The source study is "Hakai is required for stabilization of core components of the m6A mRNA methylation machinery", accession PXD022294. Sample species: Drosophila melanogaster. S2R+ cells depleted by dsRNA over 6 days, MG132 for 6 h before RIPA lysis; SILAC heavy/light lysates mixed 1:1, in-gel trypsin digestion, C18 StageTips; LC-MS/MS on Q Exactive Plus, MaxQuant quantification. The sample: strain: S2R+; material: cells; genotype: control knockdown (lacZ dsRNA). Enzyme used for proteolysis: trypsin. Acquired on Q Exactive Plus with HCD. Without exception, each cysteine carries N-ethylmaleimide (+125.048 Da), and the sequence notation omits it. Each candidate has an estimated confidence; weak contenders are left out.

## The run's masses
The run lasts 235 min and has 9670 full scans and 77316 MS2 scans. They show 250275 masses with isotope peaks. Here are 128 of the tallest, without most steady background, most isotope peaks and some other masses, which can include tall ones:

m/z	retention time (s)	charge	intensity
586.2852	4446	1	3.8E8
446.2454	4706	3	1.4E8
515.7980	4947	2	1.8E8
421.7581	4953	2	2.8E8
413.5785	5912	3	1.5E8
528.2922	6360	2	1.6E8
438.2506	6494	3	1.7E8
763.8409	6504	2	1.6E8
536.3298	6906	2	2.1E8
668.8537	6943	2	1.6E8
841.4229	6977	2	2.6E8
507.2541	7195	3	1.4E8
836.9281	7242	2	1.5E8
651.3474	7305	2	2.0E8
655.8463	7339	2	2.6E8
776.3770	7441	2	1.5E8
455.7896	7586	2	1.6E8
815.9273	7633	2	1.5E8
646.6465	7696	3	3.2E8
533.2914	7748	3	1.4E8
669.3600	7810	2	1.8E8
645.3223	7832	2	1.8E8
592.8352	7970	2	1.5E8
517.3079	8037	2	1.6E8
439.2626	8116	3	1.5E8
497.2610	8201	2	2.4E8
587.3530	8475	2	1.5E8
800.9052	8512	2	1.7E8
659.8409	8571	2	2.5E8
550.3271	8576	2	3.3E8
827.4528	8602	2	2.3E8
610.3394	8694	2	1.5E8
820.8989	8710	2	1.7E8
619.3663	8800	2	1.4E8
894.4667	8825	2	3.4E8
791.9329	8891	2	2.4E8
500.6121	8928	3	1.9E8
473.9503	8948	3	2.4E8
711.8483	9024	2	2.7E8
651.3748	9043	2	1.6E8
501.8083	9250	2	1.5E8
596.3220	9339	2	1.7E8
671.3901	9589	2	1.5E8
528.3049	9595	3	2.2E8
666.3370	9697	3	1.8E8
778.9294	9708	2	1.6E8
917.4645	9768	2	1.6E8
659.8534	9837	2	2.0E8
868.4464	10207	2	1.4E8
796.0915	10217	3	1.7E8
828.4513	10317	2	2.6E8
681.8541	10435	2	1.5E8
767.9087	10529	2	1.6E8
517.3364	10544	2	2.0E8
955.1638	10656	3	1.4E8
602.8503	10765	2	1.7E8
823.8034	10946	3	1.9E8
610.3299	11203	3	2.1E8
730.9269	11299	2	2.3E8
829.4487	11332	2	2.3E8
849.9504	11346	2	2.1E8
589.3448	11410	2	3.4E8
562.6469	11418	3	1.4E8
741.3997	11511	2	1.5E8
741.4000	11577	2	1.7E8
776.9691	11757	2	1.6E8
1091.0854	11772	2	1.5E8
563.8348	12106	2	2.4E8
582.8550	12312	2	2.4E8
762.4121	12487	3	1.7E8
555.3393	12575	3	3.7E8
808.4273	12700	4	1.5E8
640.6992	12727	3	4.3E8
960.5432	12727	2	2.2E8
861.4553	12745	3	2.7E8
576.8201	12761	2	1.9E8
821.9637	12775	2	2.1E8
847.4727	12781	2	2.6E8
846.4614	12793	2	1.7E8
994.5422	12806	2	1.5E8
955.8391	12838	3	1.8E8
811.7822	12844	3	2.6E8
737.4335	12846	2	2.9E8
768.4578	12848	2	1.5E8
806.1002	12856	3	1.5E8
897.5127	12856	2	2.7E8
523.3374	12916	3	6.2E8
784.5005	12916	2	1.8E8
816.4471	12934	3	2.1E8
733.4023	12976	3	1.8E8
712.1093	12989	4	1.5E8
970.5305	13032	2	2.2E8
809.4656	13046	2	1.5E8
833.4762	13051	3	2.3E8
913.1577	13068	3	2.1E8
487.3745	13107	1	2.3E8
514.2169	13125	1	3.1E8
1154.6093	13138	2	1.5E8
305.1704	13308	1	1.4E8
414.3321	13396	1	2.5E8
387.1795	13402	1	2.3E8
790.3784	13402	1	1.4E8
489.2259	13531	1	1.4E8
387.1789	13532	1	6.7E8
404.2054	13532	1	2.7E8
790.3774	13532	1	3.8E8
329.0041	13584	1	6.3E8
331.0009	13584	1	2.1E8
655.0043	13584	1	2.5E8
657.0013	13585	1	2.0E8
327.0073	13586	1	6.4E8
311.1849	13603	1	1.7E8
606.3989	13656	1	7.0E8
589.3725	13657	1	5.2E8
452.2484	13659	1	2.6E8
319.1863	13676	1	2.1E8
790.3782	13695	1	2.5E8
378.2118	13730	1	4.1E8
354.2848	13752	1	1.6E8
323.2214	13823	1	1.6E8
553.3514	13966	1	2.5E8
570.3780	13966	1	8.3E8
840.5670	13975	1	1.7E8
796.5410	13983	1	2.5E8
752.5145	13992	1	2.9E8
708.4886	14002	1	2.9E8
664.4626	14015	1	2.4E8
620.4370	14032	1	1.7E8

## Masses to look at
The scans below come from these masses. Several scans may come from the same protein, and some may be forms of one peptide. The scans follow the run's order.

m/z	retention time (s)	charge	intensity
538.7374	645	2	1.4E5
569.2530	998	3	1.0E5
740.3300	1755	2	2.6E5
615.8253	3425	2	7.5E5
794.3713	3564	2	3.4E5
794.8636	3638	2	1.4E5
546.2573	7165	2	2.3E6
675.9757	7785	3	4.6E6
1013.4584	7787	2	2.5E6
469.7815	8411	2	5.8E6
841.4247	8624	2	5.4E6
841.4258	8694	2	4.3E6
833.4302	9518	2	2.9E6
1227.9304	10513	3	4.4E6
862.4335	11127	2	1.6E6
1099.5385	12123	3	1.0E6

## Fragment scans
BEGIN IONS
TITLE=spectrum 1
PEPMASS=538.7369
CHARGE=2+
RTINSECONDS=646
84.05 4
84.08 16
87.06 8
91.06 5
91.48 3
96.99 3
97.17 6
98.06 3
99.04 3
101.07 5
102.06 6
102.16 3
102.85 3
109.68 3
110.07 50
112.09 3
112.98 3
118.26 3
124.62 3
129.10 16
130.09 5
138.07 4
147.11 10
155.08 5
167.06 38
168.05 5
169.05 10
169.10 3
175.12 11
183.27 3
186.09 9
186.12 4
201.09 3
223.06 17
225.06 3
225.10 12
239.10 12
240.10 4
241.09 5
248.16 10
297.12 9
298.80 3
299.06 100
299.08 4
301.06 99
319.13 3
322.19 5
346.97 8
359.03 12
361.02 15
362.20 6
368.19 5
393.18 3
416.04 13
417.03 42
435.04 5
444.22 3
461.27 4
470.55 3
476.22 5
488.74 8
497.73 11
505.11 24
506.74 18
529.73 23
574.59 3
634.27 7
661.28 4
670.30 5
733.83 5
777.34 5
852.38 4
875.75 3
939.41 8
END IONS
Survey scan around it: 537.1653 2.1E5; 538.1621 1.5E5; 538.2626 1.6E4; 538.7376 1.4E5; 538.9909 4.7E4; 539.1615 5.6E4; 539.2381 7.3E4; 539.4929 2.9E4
Top candidate: HSDM(ox)EVNTK, 99%
Annotation: 147.11 (y1), 248.16 (y2), 362.20 (y3), 461.27 (y4), 852.38 (y7), 939.41 (y8), 225.10 (b2), 129.10 (y1-H2O), 130.09 (y1-NH3), 506.74 (precursor-CH4SO(2+)), 529.73 (precursor-H2O(2+)), 84.05 (imm. E-H2O), 84.08 (imm. K-NH3), 87.06 (imm. N), 102.06 (imm. E), 110.07 (imm. H)

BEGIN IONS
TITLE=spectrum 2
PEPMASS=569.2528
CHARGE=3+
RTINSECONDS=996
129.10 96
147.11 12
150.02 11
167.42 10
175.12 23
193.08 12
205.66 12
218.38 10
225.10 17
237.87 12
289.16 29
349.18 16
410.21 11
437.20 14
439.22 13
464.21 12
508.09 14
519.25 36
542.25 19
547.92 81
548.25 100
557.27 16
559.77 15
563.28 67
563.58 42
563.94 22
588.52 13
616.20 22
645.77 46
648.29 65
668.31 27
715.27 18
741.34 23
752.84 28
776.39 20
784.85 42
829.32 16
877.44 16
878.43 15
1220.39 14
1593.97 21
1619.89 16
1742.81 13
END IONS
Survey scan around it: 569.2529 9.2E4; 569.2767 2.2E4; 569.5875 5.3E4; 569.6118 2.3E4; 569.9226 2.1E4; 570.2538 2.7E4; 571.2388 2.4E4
Compared with scan 1, this peptide measures about 629.28 Da heavier. Shared peaks include scan 1's b2. Shifted by that mass: scan 1's y1 to 776.39 (y6 here), y2 to 877.44 (y7 here).
Top candidate: HSDM(ox)EVNTKETENR, 99%
Annotation: 175.12 (y1), 289.16 (y2), 519.25 (y4), 648.29 (y5), 776.39 (y6), 877.44 (y7), 439.22 (y7(2+)), 741.34 (y12(2+)), 784.85 (y13(2+)), 225.10 (b2), 616.20 (b5), 715.27 (b6), 829.32 (b7), 752.84 (y13-CH4SO(2+)), 547.92 (precursor-CH4SO(3+)), 563.58 (precursor-NH3(3+)), 548.25 (precursor-CH4SO(3+)+i)

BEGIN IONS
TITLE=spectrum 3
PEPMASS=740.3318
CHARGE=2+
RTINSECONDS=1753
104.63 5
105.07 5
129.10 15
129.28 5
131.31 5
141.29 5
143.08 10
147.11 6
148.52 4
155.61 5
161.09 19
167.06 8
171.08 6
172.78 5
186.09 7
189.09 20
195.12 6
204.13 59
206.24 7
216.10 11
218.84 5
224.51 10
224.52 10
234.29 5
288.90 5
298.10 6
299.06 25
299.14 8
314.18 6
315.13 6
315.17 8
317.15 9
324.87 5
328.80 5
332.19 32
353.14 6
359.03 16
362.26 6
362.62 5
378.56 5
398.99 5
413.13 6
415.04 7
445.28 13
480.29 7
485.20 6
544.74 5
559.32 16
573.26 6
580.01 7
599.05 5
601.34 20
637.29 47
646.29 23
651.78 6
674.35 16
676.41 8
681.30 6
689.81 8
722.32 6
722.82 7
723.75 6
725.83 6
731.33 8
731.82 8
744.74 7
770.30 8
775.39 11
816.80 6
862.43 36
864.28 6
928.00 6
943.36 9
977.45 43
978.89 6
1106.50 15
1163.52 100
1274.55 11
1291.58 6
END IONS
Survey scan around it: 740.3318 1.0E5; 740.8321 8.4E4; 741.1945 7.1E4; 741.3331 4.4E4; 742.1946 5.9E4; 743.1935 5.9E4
Top candidate: TSQGEDSTDNLQGK, 99%
Annotation: 147.11 (y1), 204.13 (y2), 332.19 (y3), 445.28 (y4), 559.32 (y5), 674.35 (y6), 775.39 (y7), 862.43 (y8), 977.45 (y9), 1106.50 (y10), 1163.52 (y11), 1291.58 (y12), 646.29 (y12(2+)), 689.81 (y13(2+)), 189.09 (b2), 317.15 (b3), 129.10 (y1-H2O), 314.18 (y3-H2O), 315.17 (y3-NH3), 544.74 (y10-H2O(2+)), 573.26 (y11-H2O(2+)), 1274.55 (y12-NH3), 637.29 (y12-H2O(2+)), 681.30 (y13-NH3(2+)), 171.08 (b2-H2O), 299.14 (b3-H2O), 485.20 (b5-H2O), 161.09 (a2), 731.33 (precursor-H2O(2+)), 731.82 (precursor-NH3(2+)), 186.09 (int(QG)), 216.10 (int(SQ)), 315.13 (int(QGE))

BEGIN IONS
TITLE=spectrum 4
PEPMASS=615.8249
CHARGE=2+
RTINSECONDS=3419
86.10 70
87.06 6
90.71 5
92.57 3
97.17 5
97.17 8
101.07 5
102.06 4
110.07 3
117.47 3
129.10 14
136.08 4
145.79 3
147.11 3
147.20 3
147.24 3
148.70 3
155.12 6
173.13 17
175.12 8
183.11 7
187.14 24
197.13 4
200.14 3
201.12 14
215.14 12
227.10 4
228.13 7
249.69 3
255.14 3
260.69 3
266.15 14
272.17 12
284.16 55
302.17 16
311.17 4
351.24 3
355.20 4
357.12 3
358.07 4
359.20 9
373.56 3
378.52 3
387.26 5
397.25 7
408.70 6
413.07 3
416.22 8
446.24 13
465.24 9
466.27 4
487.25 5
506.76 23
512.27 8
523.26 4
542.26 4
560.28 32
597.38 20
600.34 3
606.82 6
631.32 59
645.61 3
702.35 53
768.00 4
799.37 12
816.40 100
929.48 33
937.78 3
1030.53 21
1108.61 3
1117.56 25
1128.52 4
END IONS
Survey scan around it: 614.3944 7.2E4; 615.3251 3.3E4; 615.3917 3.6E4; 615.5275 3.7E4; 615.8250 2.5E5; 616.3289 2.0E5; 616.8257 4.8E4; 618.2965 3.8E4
Top candidate: ISTLNAANSSPR, 99%
Annotation: 175.12 (y1), 272.17 (y2), 359.20 (y3), 446.24 (y4), 560.28 (y5), 631.32 (y6), 702.35 (y7), 816.40 (y8), 408.70 (y8(2+)), 929.48 (y9), 465.24 (y9(2+)), 1030.53 (y10), 1117.56 (y11), 201.12 (b2), 302.17 (b3), 600.34 (b6), 255.14 (y2-NH3), 542.26 (y5-H2O), 799.37 (y8-NH3), 506.76 (y10-H2O(2+)), 183.11 (b2-H2O), 284.16 (b3-H2O), 397.25 (b4-H2O), 512.27 (b5-NH3), 173.13 (a2), 606.82 (precursor-H2O(2+)), 187.14 (int(TL-CO)), 197.13 (int(TL-H2O)), 200.14 (int(LN-CO)), 215.14 (int(TL)), 228.13 (int(LN)), 416.22 (int(STLN)), 86.10 (imm. L/I), 87.06 (imm. N)

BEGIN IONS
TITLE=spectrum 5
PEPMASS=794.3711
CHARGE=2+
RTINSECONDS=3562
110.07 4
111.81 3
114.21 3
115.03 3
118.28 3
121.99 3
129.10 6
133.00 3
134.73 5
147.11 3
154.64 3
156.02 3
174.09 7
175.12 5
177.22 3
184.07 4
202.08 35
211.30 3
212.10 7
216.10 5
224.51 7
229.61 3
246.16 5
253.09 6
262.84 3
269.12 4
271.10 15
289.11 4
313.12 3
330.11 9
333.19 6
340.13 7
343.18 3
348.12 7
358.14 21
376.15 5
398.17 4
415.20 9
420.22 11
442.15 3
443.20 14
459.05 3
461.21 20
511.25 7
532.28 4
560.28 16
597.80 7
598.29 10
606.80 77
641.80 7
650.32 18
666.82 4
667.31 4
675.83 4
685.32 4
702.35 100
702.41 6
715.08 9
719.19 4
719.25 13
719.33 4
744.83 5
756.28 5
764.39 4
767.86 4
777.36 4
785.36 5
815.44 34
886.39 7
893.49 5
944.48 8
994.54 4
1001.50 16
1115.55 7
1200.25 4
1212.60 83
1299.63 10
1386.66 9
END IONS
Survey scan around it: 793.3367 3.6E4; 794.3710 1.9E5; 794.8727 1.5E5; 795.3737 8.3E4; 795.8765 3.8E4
Top candidate: NSSSPNGELPNASSAR, 99%
Annotation: 175.12 (y1), 246.16 (y2), 333.19 (y3), 420.22 (y4), 702.35 (y7), 815.44 (y8), 944.48 (y9), 1001.50 (y10), 1115.55 (y11), 1212.60 (y12), 606.80 (y12(2+)), 1299.63 (y13), 650.32 (y13(2+)), 1386.66 (y14), 202.08 (b2), 289.11 (b3), 376.15 (b4), 886.39 (b9), 685.32 (y7-NH3), 597.80 (y12-H2O(2+)), 598.29 (y12-NH3(2+)), 641.80 (y13-NH3(2+)), 184.07 (b2-H2O), 271.10 (b3-H2O), 358.14 (b4-H2O), 756.28 (b8-NH3), 174.09 (a2), 785.36 (precursor-H2O(2+)), 212.10 (int(PN)), 269.12 (int(PNG)), 398.17 (int(PNGE)), 511.25 (int(PNGEL))

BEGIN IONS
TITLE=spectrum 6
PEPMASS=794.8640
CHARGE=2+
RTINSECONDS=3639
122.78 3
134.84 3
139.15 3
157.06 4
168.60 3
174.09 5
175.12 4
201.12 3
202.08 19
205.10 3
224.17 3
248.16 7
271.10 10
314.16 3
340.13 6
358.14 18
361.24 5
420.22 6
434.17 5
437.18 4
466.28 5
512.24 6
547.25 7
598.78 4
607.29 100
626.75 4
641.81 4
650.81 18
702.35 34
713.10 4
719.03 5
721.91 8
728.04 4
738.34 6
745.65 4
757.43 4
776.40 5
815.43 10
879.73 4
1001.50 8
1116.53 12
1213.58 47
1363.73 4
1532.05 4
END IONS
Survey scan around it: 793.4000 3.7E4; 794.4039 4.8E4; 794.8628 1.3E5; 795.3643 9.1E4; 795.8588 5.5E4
Compared with scan 5, the neutral mass is about 0.99 Da heavier. Shared peaks include scan 5's b2, y1, y4, y7, y8 and y10. Shifted by that mass, divided by the ion's charge: that scan's y11 to 1116.53, y12 to 1213.58, y12(2+) to 607.29, y13(2+) to 650.81.
Top candidate: NSSSPN(deam)GELPNASSAR, 99%
Annotation: 175.12 (y1), 420.22 (y4), 702.35 (y7), 815.43 (y8), 1001.50 (y10), 1116.53 (y11), 1213.58 (y12), 607.29 (y12(2+)), 650.81 (y13(2+)), 202.08 (b2), 598.78 (y12-NH3(2+)), 641.81 (y13-H2O(2+)), 271.10 (b3-H2O), 358.14 (b4-H2O), 174.09 (a2), 512.24 (int(PN(deam)GEL))

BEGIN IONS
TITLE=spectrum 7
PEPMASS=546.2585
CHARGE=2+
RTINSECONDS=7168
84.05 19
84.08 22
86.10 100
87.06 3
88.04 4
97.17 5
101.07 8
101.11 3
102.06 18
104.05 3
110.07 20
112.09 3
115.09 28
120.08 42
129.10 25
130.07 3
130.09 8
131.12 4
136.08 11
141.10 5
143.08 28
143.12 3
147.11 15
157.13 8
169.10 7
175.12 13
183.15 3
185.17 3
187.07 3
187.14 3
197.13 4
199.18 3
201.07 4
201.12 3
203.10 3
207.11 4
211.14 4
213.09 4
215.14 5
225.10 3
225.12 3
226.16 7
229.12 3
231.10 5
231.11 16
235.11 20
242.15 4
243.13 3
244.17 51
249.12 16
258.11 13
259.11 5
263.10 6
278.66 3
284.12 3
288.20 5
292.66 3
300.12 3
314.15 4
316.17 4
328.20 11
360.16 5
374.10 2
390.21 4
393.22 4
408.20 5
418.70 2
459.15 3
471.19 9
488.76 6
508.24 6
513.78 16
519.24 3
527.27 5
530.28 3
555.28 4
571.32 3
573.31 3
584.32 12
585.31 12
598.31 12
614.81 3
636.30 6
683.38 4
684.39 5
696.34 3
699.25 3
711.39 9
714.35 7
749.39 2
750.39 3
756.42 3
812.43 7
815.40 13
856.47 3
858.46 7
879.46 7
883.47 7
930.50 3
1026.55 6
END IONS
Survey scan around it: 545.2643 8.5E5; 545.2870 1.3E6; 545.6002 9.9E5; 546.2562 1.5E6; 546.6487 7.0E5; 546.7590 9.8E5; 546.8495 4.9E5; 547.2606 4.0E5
Top candidate: EFTECIPK, 99%
Annotation: 147.11 (y1), 244.17 (y2), 585.31 (y4), 714.35 (y5), 815.40 (y6), 408.20 (y6(2+)), 129.10 (y1-H2O), 130.09 (y1-NH3), 226.16 (y2-H2O), 696.34 (y5-H2O), 259.11 (b2-H2O), 360.16 (b3-H2O), 102.06 (a1), 249.12 (a2), 459.15 (int(TEC)), 471.19 (int(ECI)), 84.05 (imm. E-H2O), 84.08 (imm. K-NH3), 86.10 (imm. L/I), 101.11 (imm. K), 120.08 (imm. F)

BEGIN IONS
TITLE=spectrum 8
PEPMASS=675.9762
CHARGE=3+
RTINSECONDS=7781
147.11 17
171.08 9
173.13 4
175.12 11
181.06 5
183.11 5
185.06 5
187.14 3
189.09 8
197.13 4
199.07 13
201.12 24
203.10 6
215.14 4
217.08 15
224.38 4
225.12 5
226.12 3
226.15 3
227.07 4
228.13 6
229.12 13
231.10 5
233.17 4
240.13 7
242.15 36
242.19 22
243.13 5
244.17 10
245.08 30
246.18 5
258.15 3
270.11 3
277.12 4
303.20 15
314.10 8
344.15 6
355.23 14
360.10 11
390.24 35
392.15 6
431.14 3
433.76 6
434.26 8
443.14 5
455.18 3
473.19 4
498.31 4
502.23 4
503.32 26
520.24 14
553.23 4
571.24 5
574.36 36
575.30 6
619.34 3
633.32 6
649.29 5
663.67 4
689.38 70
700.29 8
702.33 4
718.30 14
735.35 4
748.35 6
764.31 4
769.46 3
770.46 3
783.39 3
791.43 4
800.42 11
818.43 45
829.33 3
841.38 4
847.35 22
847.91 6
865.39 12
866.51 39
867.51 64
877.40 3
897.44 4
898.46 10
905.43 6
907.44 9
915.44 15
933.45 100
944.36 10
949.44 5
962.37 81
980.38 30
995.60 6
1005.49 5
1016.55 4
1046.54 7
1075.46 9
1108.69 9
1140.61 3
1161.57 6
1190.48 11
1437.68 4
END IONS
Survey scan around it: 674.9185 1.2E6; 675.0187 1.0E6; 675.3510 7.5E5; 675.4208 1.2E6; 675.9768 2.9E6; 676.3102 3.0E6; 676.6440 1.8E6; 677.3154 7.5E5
Top candidate: ESDEKFEDIDEDALSGVK, 99%
Annotation: 147.11 (y1), 246.18 (y2), 303.20 (y3), 390.24 (y4), 503.32 (y5), 574.36 (y6), 689.38 (y7), 818.43 (y8), 933.45 (y9), 1046.54 (y10), 1161.57 (y11), 1437.68 (y13), 783.39 (y14(2+)), 847.91 (y15(2+)), 905.43 (y16(2+)), 217.08 (b2), 980.38 (b8), 800.42 (y8-H2O), 915.44 (y9-H2O), 199.07 (b2-H2O), 314.10 (b3-H2O), 443.14 (b4-H2O), 571.24 (b5-H2O), 718.30 (b6-H2O), 847.35 (b7-H2O), 962.37 (b8-H2O), 1075.46 (b9-H2O), 1190.48 (b10-H2O), 189.09 (a2), 173.13 (int(LS-CO)), 183.11 (int(LS-H2O)), 201.12 (int(LS)), 227.07 (int(DE-H2O)), 229.12 (int(DI)), 240.13 (int(EK-H2O)), 245.08 (int(DE)), 258.15 (int(EK)), 277.12 (int(FE)), 344.15 (int(DID)), 360.10 (int(DED)), 392.15 (int(FED)), 431.14 (int(DEDA)), 473.19 (int(EDID)), 520.24 (int(DEKF))

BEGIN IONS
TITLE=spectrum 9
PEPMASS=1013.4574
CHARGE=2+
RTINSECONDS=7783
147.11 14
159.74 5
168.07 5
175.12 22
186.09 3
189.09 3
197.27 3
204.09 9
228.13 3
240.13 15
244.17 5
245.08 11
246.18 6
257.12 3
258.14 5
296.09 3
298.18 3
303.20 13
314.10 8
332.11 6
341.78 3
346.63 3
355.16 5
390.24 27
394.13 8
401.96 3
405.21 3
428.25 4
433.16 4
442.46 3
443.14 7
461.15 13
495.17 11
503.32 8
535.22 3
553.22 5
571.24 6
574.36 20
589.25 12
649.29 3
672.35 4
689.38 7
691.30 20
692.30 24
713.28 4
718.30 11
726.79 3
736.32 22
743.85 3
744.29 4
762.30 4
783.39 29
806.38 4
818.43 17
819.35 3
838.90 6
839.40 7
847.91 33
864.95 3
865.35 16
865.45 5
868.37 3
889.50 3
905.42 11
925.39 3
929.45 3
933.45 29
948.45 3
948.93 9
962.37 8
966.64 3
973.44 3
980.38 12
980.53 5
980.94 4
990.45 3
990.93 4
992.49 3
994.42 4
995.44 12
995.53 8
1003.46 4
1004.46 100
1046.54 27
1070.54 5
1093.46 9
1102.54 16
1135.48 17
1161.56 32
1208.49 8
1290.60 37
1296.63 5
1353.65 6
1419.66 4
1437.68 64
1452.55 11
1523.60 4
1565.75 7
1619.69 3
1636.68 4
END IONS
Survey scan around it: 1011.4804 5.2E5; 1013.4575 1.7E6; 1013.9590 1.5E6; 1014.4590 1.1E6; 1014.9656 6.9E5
The same neutral mass as scan 8, at another charge and at about the same time. Recurring here: that scan's y8, y9, y10, y11, y13, y14(2+), y15(2+) and y16(2+).
Top candidate: ESDEKFEDIDEDALSGVK, 99%
Annotation: 147.11 (y1), 246.18 (y2), 303.20 (y3), 390.24 (y4), 503.32 (y5), 574.36 (y6), 689.38 (y7), 818.43 (y8), 933.45 (y9), 1046.54 (y10), 1161.56 (y11), 1290.60 (y12), 1437.68 (y13), 1565.75 (y14), 783.39 (y14(2+)), 847.91 (y15(2+)), 905.42 (y16(2+)), 948.93 (y17(2+)), 332.11 (b3), 461.15 (b4), 589.25 (b5), 736.32 (b6), 865.35 (b7), 980.38 (b8), 1093.46 (b9), 1208.49 (b10), 1452.55 (b12), 726.79 (b12(2+)), 1523.60 (b13), 762.30 (b13(2+)), 1636.68 (b14), 672.35 (y7-NH3), 1419.66 (y13-H2O), 838.90 (y15-H2O(2+)), 839.40 (y15-NH3(2+)), 314.10 (b3-H2O), 443.14 (b4-H2O), 571.24 (b5-H2O), 718.30 (b6-H2O), 962.37 (b8-H2O), 189.09 (a2), 433.16 (a4), 1004.46 (precursor-H2O(2+)), 240.13 (int(EK-H2O)), 245.08 (int(DE)), 258.14 (int(EK)), 405.21 (int(EKF))

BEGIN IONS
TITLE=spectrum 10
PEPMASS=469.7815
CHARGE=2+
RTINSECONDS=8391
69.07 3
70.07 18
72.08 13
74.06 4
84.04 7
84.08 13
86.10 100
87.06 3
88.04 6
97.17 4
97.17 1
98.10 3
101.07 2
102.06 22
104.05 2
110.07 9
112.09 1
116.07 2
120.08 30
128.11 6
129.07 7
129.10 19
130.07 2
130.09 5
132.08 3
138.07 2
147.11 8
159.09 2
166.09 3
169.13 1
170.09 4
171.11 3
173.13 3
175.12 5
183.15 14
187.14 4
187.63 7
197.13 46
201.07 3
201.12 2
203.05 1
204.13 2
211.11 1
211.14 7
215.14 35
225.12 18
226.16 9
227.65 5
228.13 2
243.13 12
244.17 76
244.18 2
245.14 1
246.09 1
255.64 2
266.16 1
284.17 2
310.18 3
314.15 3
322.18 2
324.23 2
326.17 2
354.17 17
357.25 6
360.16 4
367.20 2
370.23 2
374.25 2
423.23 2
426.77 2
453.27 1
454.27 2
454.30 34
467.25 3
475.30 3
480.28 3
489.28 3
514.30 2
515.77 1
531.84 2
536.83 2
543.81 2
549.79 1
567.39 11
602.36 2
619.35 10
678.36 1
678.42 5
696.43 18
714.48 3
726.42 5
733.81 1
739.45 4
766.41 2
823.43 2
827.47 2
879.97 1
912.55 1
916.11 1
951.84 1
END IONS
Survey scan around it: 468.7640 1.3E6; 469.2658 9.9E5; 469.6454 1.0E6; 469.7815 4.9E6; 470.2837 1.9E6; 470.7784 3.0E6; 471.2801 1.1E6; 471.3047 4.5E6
Top candidate: EIELPIPK, 99%
Annotation: 147.11 (y1), 244.17 (y2), 357.25 (y3), 454.30 (y4), 227.65 (y4(2+)), 567.39 (y5), 696.43 (y6), 243.13 (b2), 129.10 (y1-H2O), 130.09 (y1-NH3), 226.16 (y2-H2O), 678.42 (y6-H2O), 225.12 (b2-H2O), 354.17 (b3-H2O), 467.25 (b4-H2O), 102.06 (a1), 215.14 (a2), 183.15 (int(LP-CO)), 211.14 (int(LP)), 324.23 (int(LPI)), 453.27 (int(IELP)), 70.07 (imm. P), 84.04 (imm. E-H2O), 84.08 (imm. K-NH3), 86.10 (imm. L/I)

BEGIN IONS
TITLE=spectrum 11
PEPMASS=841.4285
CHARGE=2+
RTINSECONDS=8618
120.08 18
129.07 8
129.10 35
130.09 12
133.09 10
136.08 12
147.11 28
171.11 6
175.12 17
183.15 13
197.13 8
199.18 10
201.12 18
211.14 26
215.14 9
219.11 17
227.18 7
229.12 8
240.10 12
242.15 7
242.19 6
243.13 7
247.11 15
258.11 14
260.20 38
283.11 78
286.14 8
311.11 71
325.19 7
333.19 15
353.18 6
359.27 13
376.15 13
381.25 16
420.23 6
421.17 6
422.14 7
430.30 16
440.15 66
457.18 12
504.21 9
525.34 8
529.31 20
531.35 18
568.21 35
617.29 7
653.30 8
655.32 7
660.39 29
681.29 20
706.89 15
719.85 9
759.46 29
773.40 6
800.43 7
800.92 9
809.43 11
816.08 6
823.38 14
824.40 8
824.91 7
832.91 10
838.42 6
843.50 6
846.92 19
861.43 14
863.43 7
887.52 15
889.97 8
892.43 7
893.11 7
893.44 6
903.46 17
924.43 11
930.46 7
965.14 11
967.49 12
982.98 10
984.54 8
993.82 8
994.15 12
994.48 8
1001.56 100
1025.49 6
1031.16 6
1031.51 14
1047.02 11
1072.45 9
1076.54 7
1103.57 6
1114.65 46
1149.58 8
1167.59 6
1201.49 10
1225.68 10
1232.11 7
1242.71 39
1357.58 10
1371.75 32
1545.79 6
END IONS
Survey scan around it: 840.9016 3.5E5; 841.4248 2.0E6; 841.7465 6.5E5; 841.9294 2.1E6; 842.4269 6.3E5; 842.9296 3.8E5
Top candidate: M(ox)YEQINQVETAVLK, 99%
Annotation: 147.11 (y1), 260.20 (y2), 359.27 (y3), 430.30 (y4), 531.35 (y5), 660.39 (y6), 759.46 (y7), 887.52 (y8), 1001.56 (y9), 1114.65 (y10), 1242.71 (y11), 1371.75 (y12), 311.11 (b2), 440.15 (b3), 568.21 (b4), 681.29 (b5), 129.10 (y1-H2O), 130.09 (y1-NH3), 242.19 (y2-H2O), 984.54 (y9-NH3), 1225.68 (y11-NH3), 247.11 (b2-CH4SO), 376.15 (b3-CH4SO), 422.14 (b3-H2O), 504.21 (b4-CH4SO), 617.29 (b5-CH4SO), 283.11 (a2), 653.30 (a5), 809.43 (precursor-CH4SO(2+)), 832.91 (precursor-NH3(2+)), 171.11 (int(AV)), 201.12 (int(VE-CO)), 229.12 (int(VE)), 240.10 (int(EQ-H2O)), 242.15 (int(QI)), 258.11 (int(EQ)), 421.17 (int(YEQ)), 136.08 (imm. Y)

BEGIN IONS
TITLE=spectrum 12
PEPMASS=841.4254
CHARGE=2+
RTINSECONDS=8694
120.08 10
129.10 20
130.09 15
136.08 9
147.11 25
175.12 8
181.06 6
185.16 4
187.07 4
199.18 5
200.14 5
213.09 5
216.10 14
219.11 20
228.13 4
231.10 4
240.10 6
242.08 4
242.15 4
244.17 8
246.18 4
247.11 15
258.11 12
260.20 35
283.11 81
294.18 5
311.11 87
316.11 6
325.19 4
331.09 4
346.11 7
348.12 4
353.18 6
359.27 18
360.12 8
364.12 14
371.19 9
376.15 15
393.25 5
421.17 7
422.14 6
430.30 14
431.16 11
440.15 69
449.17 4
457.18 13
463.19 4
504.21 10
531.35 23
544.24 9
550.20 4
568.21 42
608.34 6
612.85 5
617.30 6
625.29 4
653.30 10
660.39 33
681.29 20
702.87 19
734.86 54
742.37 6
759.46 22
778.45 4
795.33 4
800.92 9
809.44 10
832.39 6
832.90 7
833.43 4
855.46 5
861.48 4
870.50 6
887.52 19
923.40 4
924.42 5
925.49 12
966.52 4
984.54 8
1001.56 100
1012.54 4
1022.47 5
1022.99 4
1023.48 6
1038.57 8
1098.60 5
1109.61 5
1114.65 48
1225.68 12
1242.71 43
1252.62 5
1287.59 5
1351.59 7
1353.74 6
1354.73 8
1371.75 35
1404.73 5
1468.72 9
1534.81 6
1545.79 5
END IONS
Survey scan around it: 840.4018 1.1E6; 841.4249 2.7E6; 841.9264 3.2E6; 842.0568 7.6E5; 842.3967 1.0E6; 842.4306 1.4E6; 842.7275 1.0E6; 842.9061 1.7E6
The same precursor as scan 11. The peaks in common include scan 11's y5, y6, y7, y8, y9, y10, y11 and y12.
Top candidate: M(ox)YEQINQVETAVLK, 99%
Annotation: 147.11 (y1), 260.20 (y2), 359.27 (y3), 430.30 (y4), 531.35 (y5), 660.39 (y6), 759.46 (y7), 887.52 (y8), 1001.56 (y9), 1114.65 (y10), 1242.71 (y11), 1371.75 (y12), 1534.81 (y13), 311.11 (b2), 440.15 (b3), 568.21 (b4), 681.29 (b5), 795.33 (b6), 923.40 (b7), 1022.47 (b8), 129.10 (y1-H2O), 130.09 (y1-NH3), 870.50 (y8-NH3), 984.54 (y9-NH3), 1225.68 (y11-NH3), 612.85 (y11-H2O(2+)), 1353.74 (y12-H2O), 1354.73 (y12-NH3), 247.11 (b2-CH4SO), 376.15 (b3-CH4SO), 422.14 (b3-H2O), 504.21 (b4-CH4SO), 550.20 (b4-H2O), 617.30 (b5-CH4SO), 283.11 (a2), 653.30 (a5), 200.14 (int(IN-CO)), 213.09 (int(ET-H2O)), 228.13 (int(IN)), 231.10 (int(ET)), 240.10 (int(EQ-H2O)), 242.15 (int(QI)), 258.11 (int(EQ)), 353.18 (int(EQI-H2O)), 371.19 (int(EQI)), 421.17 (int(YEQ)), 136.08 (imm. Y)
Looks chimeric with: SQPDM(ox)AIM(ox)AVNTFVK, charge 2, m/z 842.41; its peaks: 216.10 (b2), 246.18 (y2), 393.25 (y3), 608.34 (y5), 778.45 (y7), 925.49 (y8), 1038.57 (y9), 1109.61 (y10), 1468.72 (y13)

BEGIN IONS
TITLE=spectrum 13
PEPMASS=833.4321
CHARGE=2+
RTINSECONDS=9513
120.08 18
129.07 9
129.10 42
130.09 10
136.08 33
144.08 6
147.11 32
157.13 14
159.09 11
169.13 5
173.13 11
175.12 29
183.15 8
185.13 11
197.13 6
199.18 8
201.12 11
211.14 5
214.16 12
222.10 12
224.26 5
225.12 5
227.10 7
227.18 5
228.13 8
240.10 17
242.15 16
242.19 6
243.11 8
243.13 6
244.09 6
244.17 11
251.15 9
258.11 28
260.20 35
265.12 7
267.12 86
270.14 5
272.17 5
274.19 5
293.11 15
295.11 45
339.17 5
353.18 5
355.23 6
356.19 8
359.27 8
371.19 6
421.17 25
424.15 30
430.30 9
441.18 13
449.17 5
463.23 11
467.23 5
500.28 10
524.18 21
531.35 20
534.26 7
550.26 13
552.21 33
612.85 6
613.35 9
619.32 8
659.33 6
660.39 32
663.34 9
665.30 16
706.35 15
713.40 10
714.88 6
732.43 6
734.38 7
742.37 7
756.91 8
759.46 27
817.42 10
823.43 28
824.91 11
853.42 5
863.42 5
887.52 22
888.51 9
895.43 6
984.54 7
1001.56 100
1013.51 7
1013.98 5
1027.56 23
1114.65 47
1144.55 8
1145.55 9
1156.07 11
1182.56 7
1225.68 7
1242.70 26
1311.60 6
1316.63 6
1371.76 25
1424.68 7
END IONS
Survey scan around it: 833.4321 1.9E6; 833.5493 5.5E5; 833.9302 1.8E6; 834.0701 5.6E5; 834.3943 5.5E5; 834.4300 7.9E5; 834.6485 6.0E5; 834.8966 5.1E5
Against scan 12, this peptide measures about 15.99 Da lighter. Recurring here: that scan's y5, y6, y7, y8, y9, y10, y11 and y12. Shifted by that mass: that scan's b2 to 295.11, b3 to 424.15, b4 to 552.21, b5 to 665.30.
Top candidate: MYEQINQVETAVLK, 99%
Annotation: 147.11 (y1), 260.20 (y2), 359.27 (y3), 430.30 (y4), 531.35 (y5), 660.39 (y6), 759.46 (y7), 887.52 (y8), 1001.56 (y9), 1114.65 (y10), 1242.70 (y11), 1371.76 (y12), 295.11 (b2), 424.15 (b3), 552.21 (b4), 665.30 (b5), 129.10 (y1-H2O), 130.09 (y1-NH3), 242.19 (y2-H2O), 984.54 (y9-NH3), 1225.68 (y11-NH3), 612.85 (y11-H2O(2+)), 267.12 (a2), 824.91 (precursor-NH3(2+)), 214.16 (int(QI-CO)), 228.13 (int(IN)), 240.10 (int(EQ-H2O)), 242.15 (int(QI)), 243.11 (int(NQ)), 258.11 (int(EQ)), 265.12 (int(YE-CO)), 293.11 (int(YE)), 353.18 (int(EQI-H2O)), 356.19 (int(QIN)), 371.19 (int(EQI)), 421.17 (int(YEQ)), 534.26 (int(YEQI)), 136.08 (imm. Y), 613.35 (y11-H2O(2+)+i)

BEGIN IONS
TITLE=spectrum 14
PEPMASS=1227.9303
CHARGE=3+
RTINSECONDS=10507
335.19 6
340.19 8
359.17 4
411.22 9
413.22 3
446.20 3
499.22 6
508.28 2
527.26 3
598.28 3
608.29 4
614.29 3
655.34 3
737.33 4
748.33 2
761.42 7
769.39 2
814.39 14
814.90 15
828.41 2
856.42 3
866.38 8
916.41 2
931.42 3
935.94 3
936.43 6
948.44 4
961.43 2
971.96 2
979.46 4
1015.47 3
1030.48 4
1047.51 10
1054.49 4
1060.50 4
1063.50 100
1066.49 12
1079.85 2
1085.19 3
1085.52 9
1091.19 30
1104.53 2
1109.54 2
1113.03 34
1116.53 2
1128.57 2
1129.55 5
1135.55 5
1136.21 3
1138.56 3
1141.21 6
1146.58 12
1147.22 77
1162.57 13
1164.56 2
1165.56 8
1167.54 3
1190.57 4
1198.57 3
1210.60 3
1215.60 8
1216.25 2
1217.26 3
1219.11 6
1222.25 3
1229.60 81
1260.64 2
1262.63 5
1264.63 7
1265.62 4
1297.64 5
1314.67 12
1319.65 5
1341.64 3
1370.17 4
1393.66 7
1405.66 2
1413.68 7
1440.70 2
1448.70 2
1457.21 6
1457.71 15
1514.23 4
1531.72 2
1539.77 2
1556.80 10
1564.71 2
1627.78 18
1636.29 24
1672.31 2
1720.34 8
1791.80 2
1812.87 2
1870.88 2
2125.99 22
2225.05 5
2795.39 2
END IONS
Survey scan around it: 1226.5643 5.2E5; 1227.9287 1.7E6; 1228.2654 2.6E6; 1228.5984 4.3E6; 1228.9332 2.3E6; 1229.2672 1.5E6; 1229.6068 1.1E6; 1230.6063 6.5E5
Top candidate: IEPAPFNSSTNSLVVPSANEPHEVVSIEESADSTK, 99%
Annotation: 335.19 (y3), 608.29 (y6), 737.33 (y7), 866.38 (y8), 979.46 (y9), 1066.49 (y10), 1165.56 (y11), 1264.63 (y12), 1393.66 (y13), 1627.78 (y15), 814.39 (y15(2+)), 1870.88 (y17), 935.94 (y17(2+)), 2125.99 (y20), 1063.50 (y20(2+)), 2225.05 (y21), 1113.03 (y21(2+)), 1162.57 (y22(2+)), 1219.11 (y23(2+)), 1262.63 (y24(2+)), 1319.65 (y25(2+)), 1370.17 (y26(2+)), 1413.68 (y27(2+)), 1457.21 (y28(2+)), 1514.23 (y29(2+)), 1636.29 (y31(2+)), 1720.34 (y33(2+)), 1147.22 (y33(3+)), 340.19 (b3), 411.22 (b4), 508.28 (b5), 655.34 (b6), 769.39 (b7), 856.42 (b8), 1556.80 (b15), 1054.49 (y20-H2O(2+)), 1104.53 (y21-NH3(2+)), 1210.60 (y23-NH3(2+)), 1448.70 (y28-NH3(2+)), 1341.64 (b13-NH3), 1440.70 (b14-NH3), 1539.77 (b15-NH3), 1222.25 (precursor-NH3(3+)), 359.17 (int(PFN)), 413.22 (int(PAPF)), 446.20 (int(PFNS)), 499.22 (int(PSANE)), 527.26 (int(PAPFN)), 614.29 (int(PAPFNS)), 814.90 (y15(2+)+i), 936.43 (y17(2+)+i), 1457.71 (y28(2+)+i)

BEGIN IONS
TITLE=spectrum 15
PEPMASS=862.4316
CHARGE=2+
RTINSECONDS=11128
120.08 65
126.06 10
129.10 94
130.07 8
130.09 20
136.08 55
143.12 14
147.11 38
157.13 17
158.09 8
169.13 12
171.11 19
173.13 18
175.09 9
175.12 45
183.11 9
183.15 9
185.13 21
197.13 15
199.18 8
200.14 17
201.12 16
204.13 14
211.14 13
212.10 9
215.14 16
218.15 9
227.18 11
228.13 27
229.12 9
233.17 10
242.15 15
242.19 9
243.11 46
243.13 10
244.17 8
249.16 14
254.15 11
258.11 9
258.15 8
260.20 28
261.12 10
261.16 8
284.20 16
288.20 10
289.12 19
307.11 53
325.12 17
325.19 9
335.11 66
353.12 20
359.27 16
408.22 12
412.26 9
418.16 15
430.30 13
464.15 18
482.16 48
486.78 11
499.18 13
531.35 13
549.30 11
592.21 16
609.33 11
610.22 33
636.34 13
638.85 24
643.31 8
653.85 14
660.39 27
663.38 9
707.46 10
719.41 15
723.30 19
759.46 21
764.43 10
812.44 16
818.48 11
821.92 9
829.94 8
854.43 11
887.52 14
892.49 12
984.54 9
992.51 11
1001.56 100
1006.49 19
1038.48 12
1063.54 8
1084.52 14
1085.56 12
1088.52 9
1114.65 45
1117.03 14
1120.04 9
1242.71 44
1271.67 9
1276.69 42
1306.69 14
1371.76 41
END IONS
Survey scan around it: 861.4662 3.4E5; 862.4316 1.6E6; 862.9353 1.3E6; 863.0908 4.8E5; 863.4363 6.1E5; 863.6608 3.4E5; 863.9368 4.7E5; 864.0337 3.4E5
Against scan 11, the neutral mass is about 42.01 Da heavier. Shared peaks include scan 11's y5, y6, y7, y8, y9, y10, y11 and y12. Moved by the same mass: that scan's b2 to 353.12, b3 to 482.16, b4 to 610.22, b5 to 723.30.
Top candidate: (ac)-M(ox)YEQINQVETAVLK, 55%
Annotation: 147.11 (y1), 260.20 (y2), 359.27 (y3), 430.30 (y4), 531.35 (y5), 660.39 (y6), 759.46 (y7), 887.52 (y8), 1001.56 (y9), 1114.65 (y10), 1242.71 (y11), 1371.76 (y12), 353.12 (b2), 482.16 (b3), 610.22 (b4), 723.30 (b5), 129.10 (y1-H2O), 130.09 (y1-NH3), 242.19 (y2-H2O), 984.54 (y9-NH3), 289.12 (b2-CH4SO), 335.11 (b2-H2O), 418.16 (b3-CH4SO), 464.15 (b3-H2O), 592.21 (b4-H2O), 325.12 (a2), 284.20 (int(AVL)), 136.08 (imm. Y)

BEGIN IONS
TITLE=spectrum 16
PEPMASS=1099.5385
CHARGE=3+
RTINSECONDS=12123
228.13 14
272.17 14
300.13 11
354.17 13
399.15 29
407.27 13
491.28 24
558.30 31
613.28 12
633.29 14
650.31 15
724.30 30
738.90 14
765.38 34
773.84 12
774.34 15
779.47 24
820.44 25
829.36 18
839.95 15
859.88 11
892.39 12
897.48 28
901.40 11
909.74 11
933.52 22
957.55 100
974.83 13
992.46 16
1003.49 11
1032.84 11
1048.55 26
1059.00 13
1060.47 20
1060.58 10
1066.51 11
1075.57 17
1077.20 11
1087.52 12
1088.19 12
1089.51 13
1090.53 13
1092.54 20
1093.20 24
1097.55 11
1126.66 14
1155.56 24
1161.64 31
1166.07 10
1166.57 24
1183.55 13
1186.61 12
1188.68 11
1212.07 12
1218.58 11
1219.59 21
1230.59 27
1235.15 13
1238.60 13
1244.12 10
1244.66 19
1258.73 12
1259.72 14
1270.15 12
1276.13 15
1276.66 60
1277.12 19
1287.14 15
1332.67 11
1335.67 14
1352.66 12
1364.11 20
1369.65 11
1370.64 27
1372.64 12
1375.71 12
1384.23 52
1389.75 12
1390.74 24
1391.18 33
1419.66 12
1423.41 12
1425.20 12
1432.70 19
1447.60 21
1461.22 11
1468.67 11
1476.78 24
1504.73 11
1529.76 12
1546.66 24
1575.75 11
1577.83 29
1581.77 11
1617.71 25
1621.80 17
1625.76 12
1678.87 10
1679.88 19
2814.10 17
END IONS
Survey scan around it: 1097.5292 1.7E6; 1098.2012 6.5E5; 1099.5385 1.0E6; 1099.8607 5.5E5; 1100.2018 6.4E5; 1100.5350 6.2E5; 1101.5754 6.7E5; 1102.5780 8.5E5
Top candidate: NSSSAFEIEHSEEVATTSLDLDLSEISKEK isolated at M+1, 90%
Annotation: 491.28 (y4), 820.44 (y7), 933.52 (y8), 1048.55 (y9), 1161.64 (y10), 1276.66 (y11), 1389.75 (y12), 1476.78 (y13), 738.90 (y13(2+)), 1577.83 (y14), 1678.87 (y15), 839.95 (y15(2+)), 1097.55 (y20(2+)), 1166.07 (y21(2+)), 1230.59 (y22(2+)), 1287.14 (y23(2+)), 1425.20 (y25(2+)), 1447.60 (b13), 724.30 (b13(2+)), 1546.66 (b14), 773.84 (b14(2+)), 1617.71 (b15), 859.88 (b16(2+)), 901.40 (b17-H2O(2+)), 1093.20 (precursor-H2O(3+)), 774.34 (b14(2+)+i), 1166.57 (y21(2+)+i), 1390.74 (y12+i), 1679.88 (y15+i)

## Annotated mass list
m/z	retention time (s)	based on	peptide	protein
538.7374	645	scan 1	HSDM(ox)EVNTK	clone 1.14
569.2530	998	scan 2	HSDM(ox)EVNTKETENR	clone 1.14
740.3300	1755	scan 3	TSQGEDSTDNLQGK	clone 1.14
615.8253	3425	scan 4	ISTLNAANSSPR	clone 1.14
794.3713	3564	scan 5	NSSSPNGELPNASSAR	clone 1.14
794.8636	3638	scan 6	NSSSPN(deam)GELPNASSAR	clone 1.14
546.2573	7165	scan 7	EFTECIPK	clone 1.14
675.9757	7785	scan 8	ESDEKFEDIDEDALSGVK	clone 1.14
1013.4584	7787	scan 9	ESDEKFEDIDEDALSGVK	clone 1.14
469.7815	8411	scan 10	EIELPIPK	clone 1.14
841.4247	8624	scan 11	M(ox)YEQINQVETAVLK	clone 1.14
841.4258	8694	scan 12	M(ox)YEQINQVETAVLK	clone 1.14
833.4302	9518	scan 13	MYEQINQVETAVLK	clone 1.14
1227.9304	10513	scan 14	IEPAPFNSSTNSLVVPSANEPHEVVSIEESADSTK	clone 1.14
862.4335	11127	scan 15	(ac)-M(ox)YEQINQVETAVLK (uncertain)	clone 1.14, if the peptide is right
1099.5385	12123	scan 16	NSSSAFEIEHSEEVATTSLDLDLSEISKEK isolated at M+1	clone 1.14

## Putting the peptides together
- Scans 1, 2, 3, 4, 5, 6, 7, 8, 9, 10, 11, 12, 13, 14 and 16: 11 peptides of Titin (clone 1.14, B7Z0I8). These scans cover residues 1763-1792, 1870-1887, 1987-1994, 2028-2041, 2126-2137, 2144-2181 and 2252-2300 of its 3441 residues. Scan 15 may belong here too.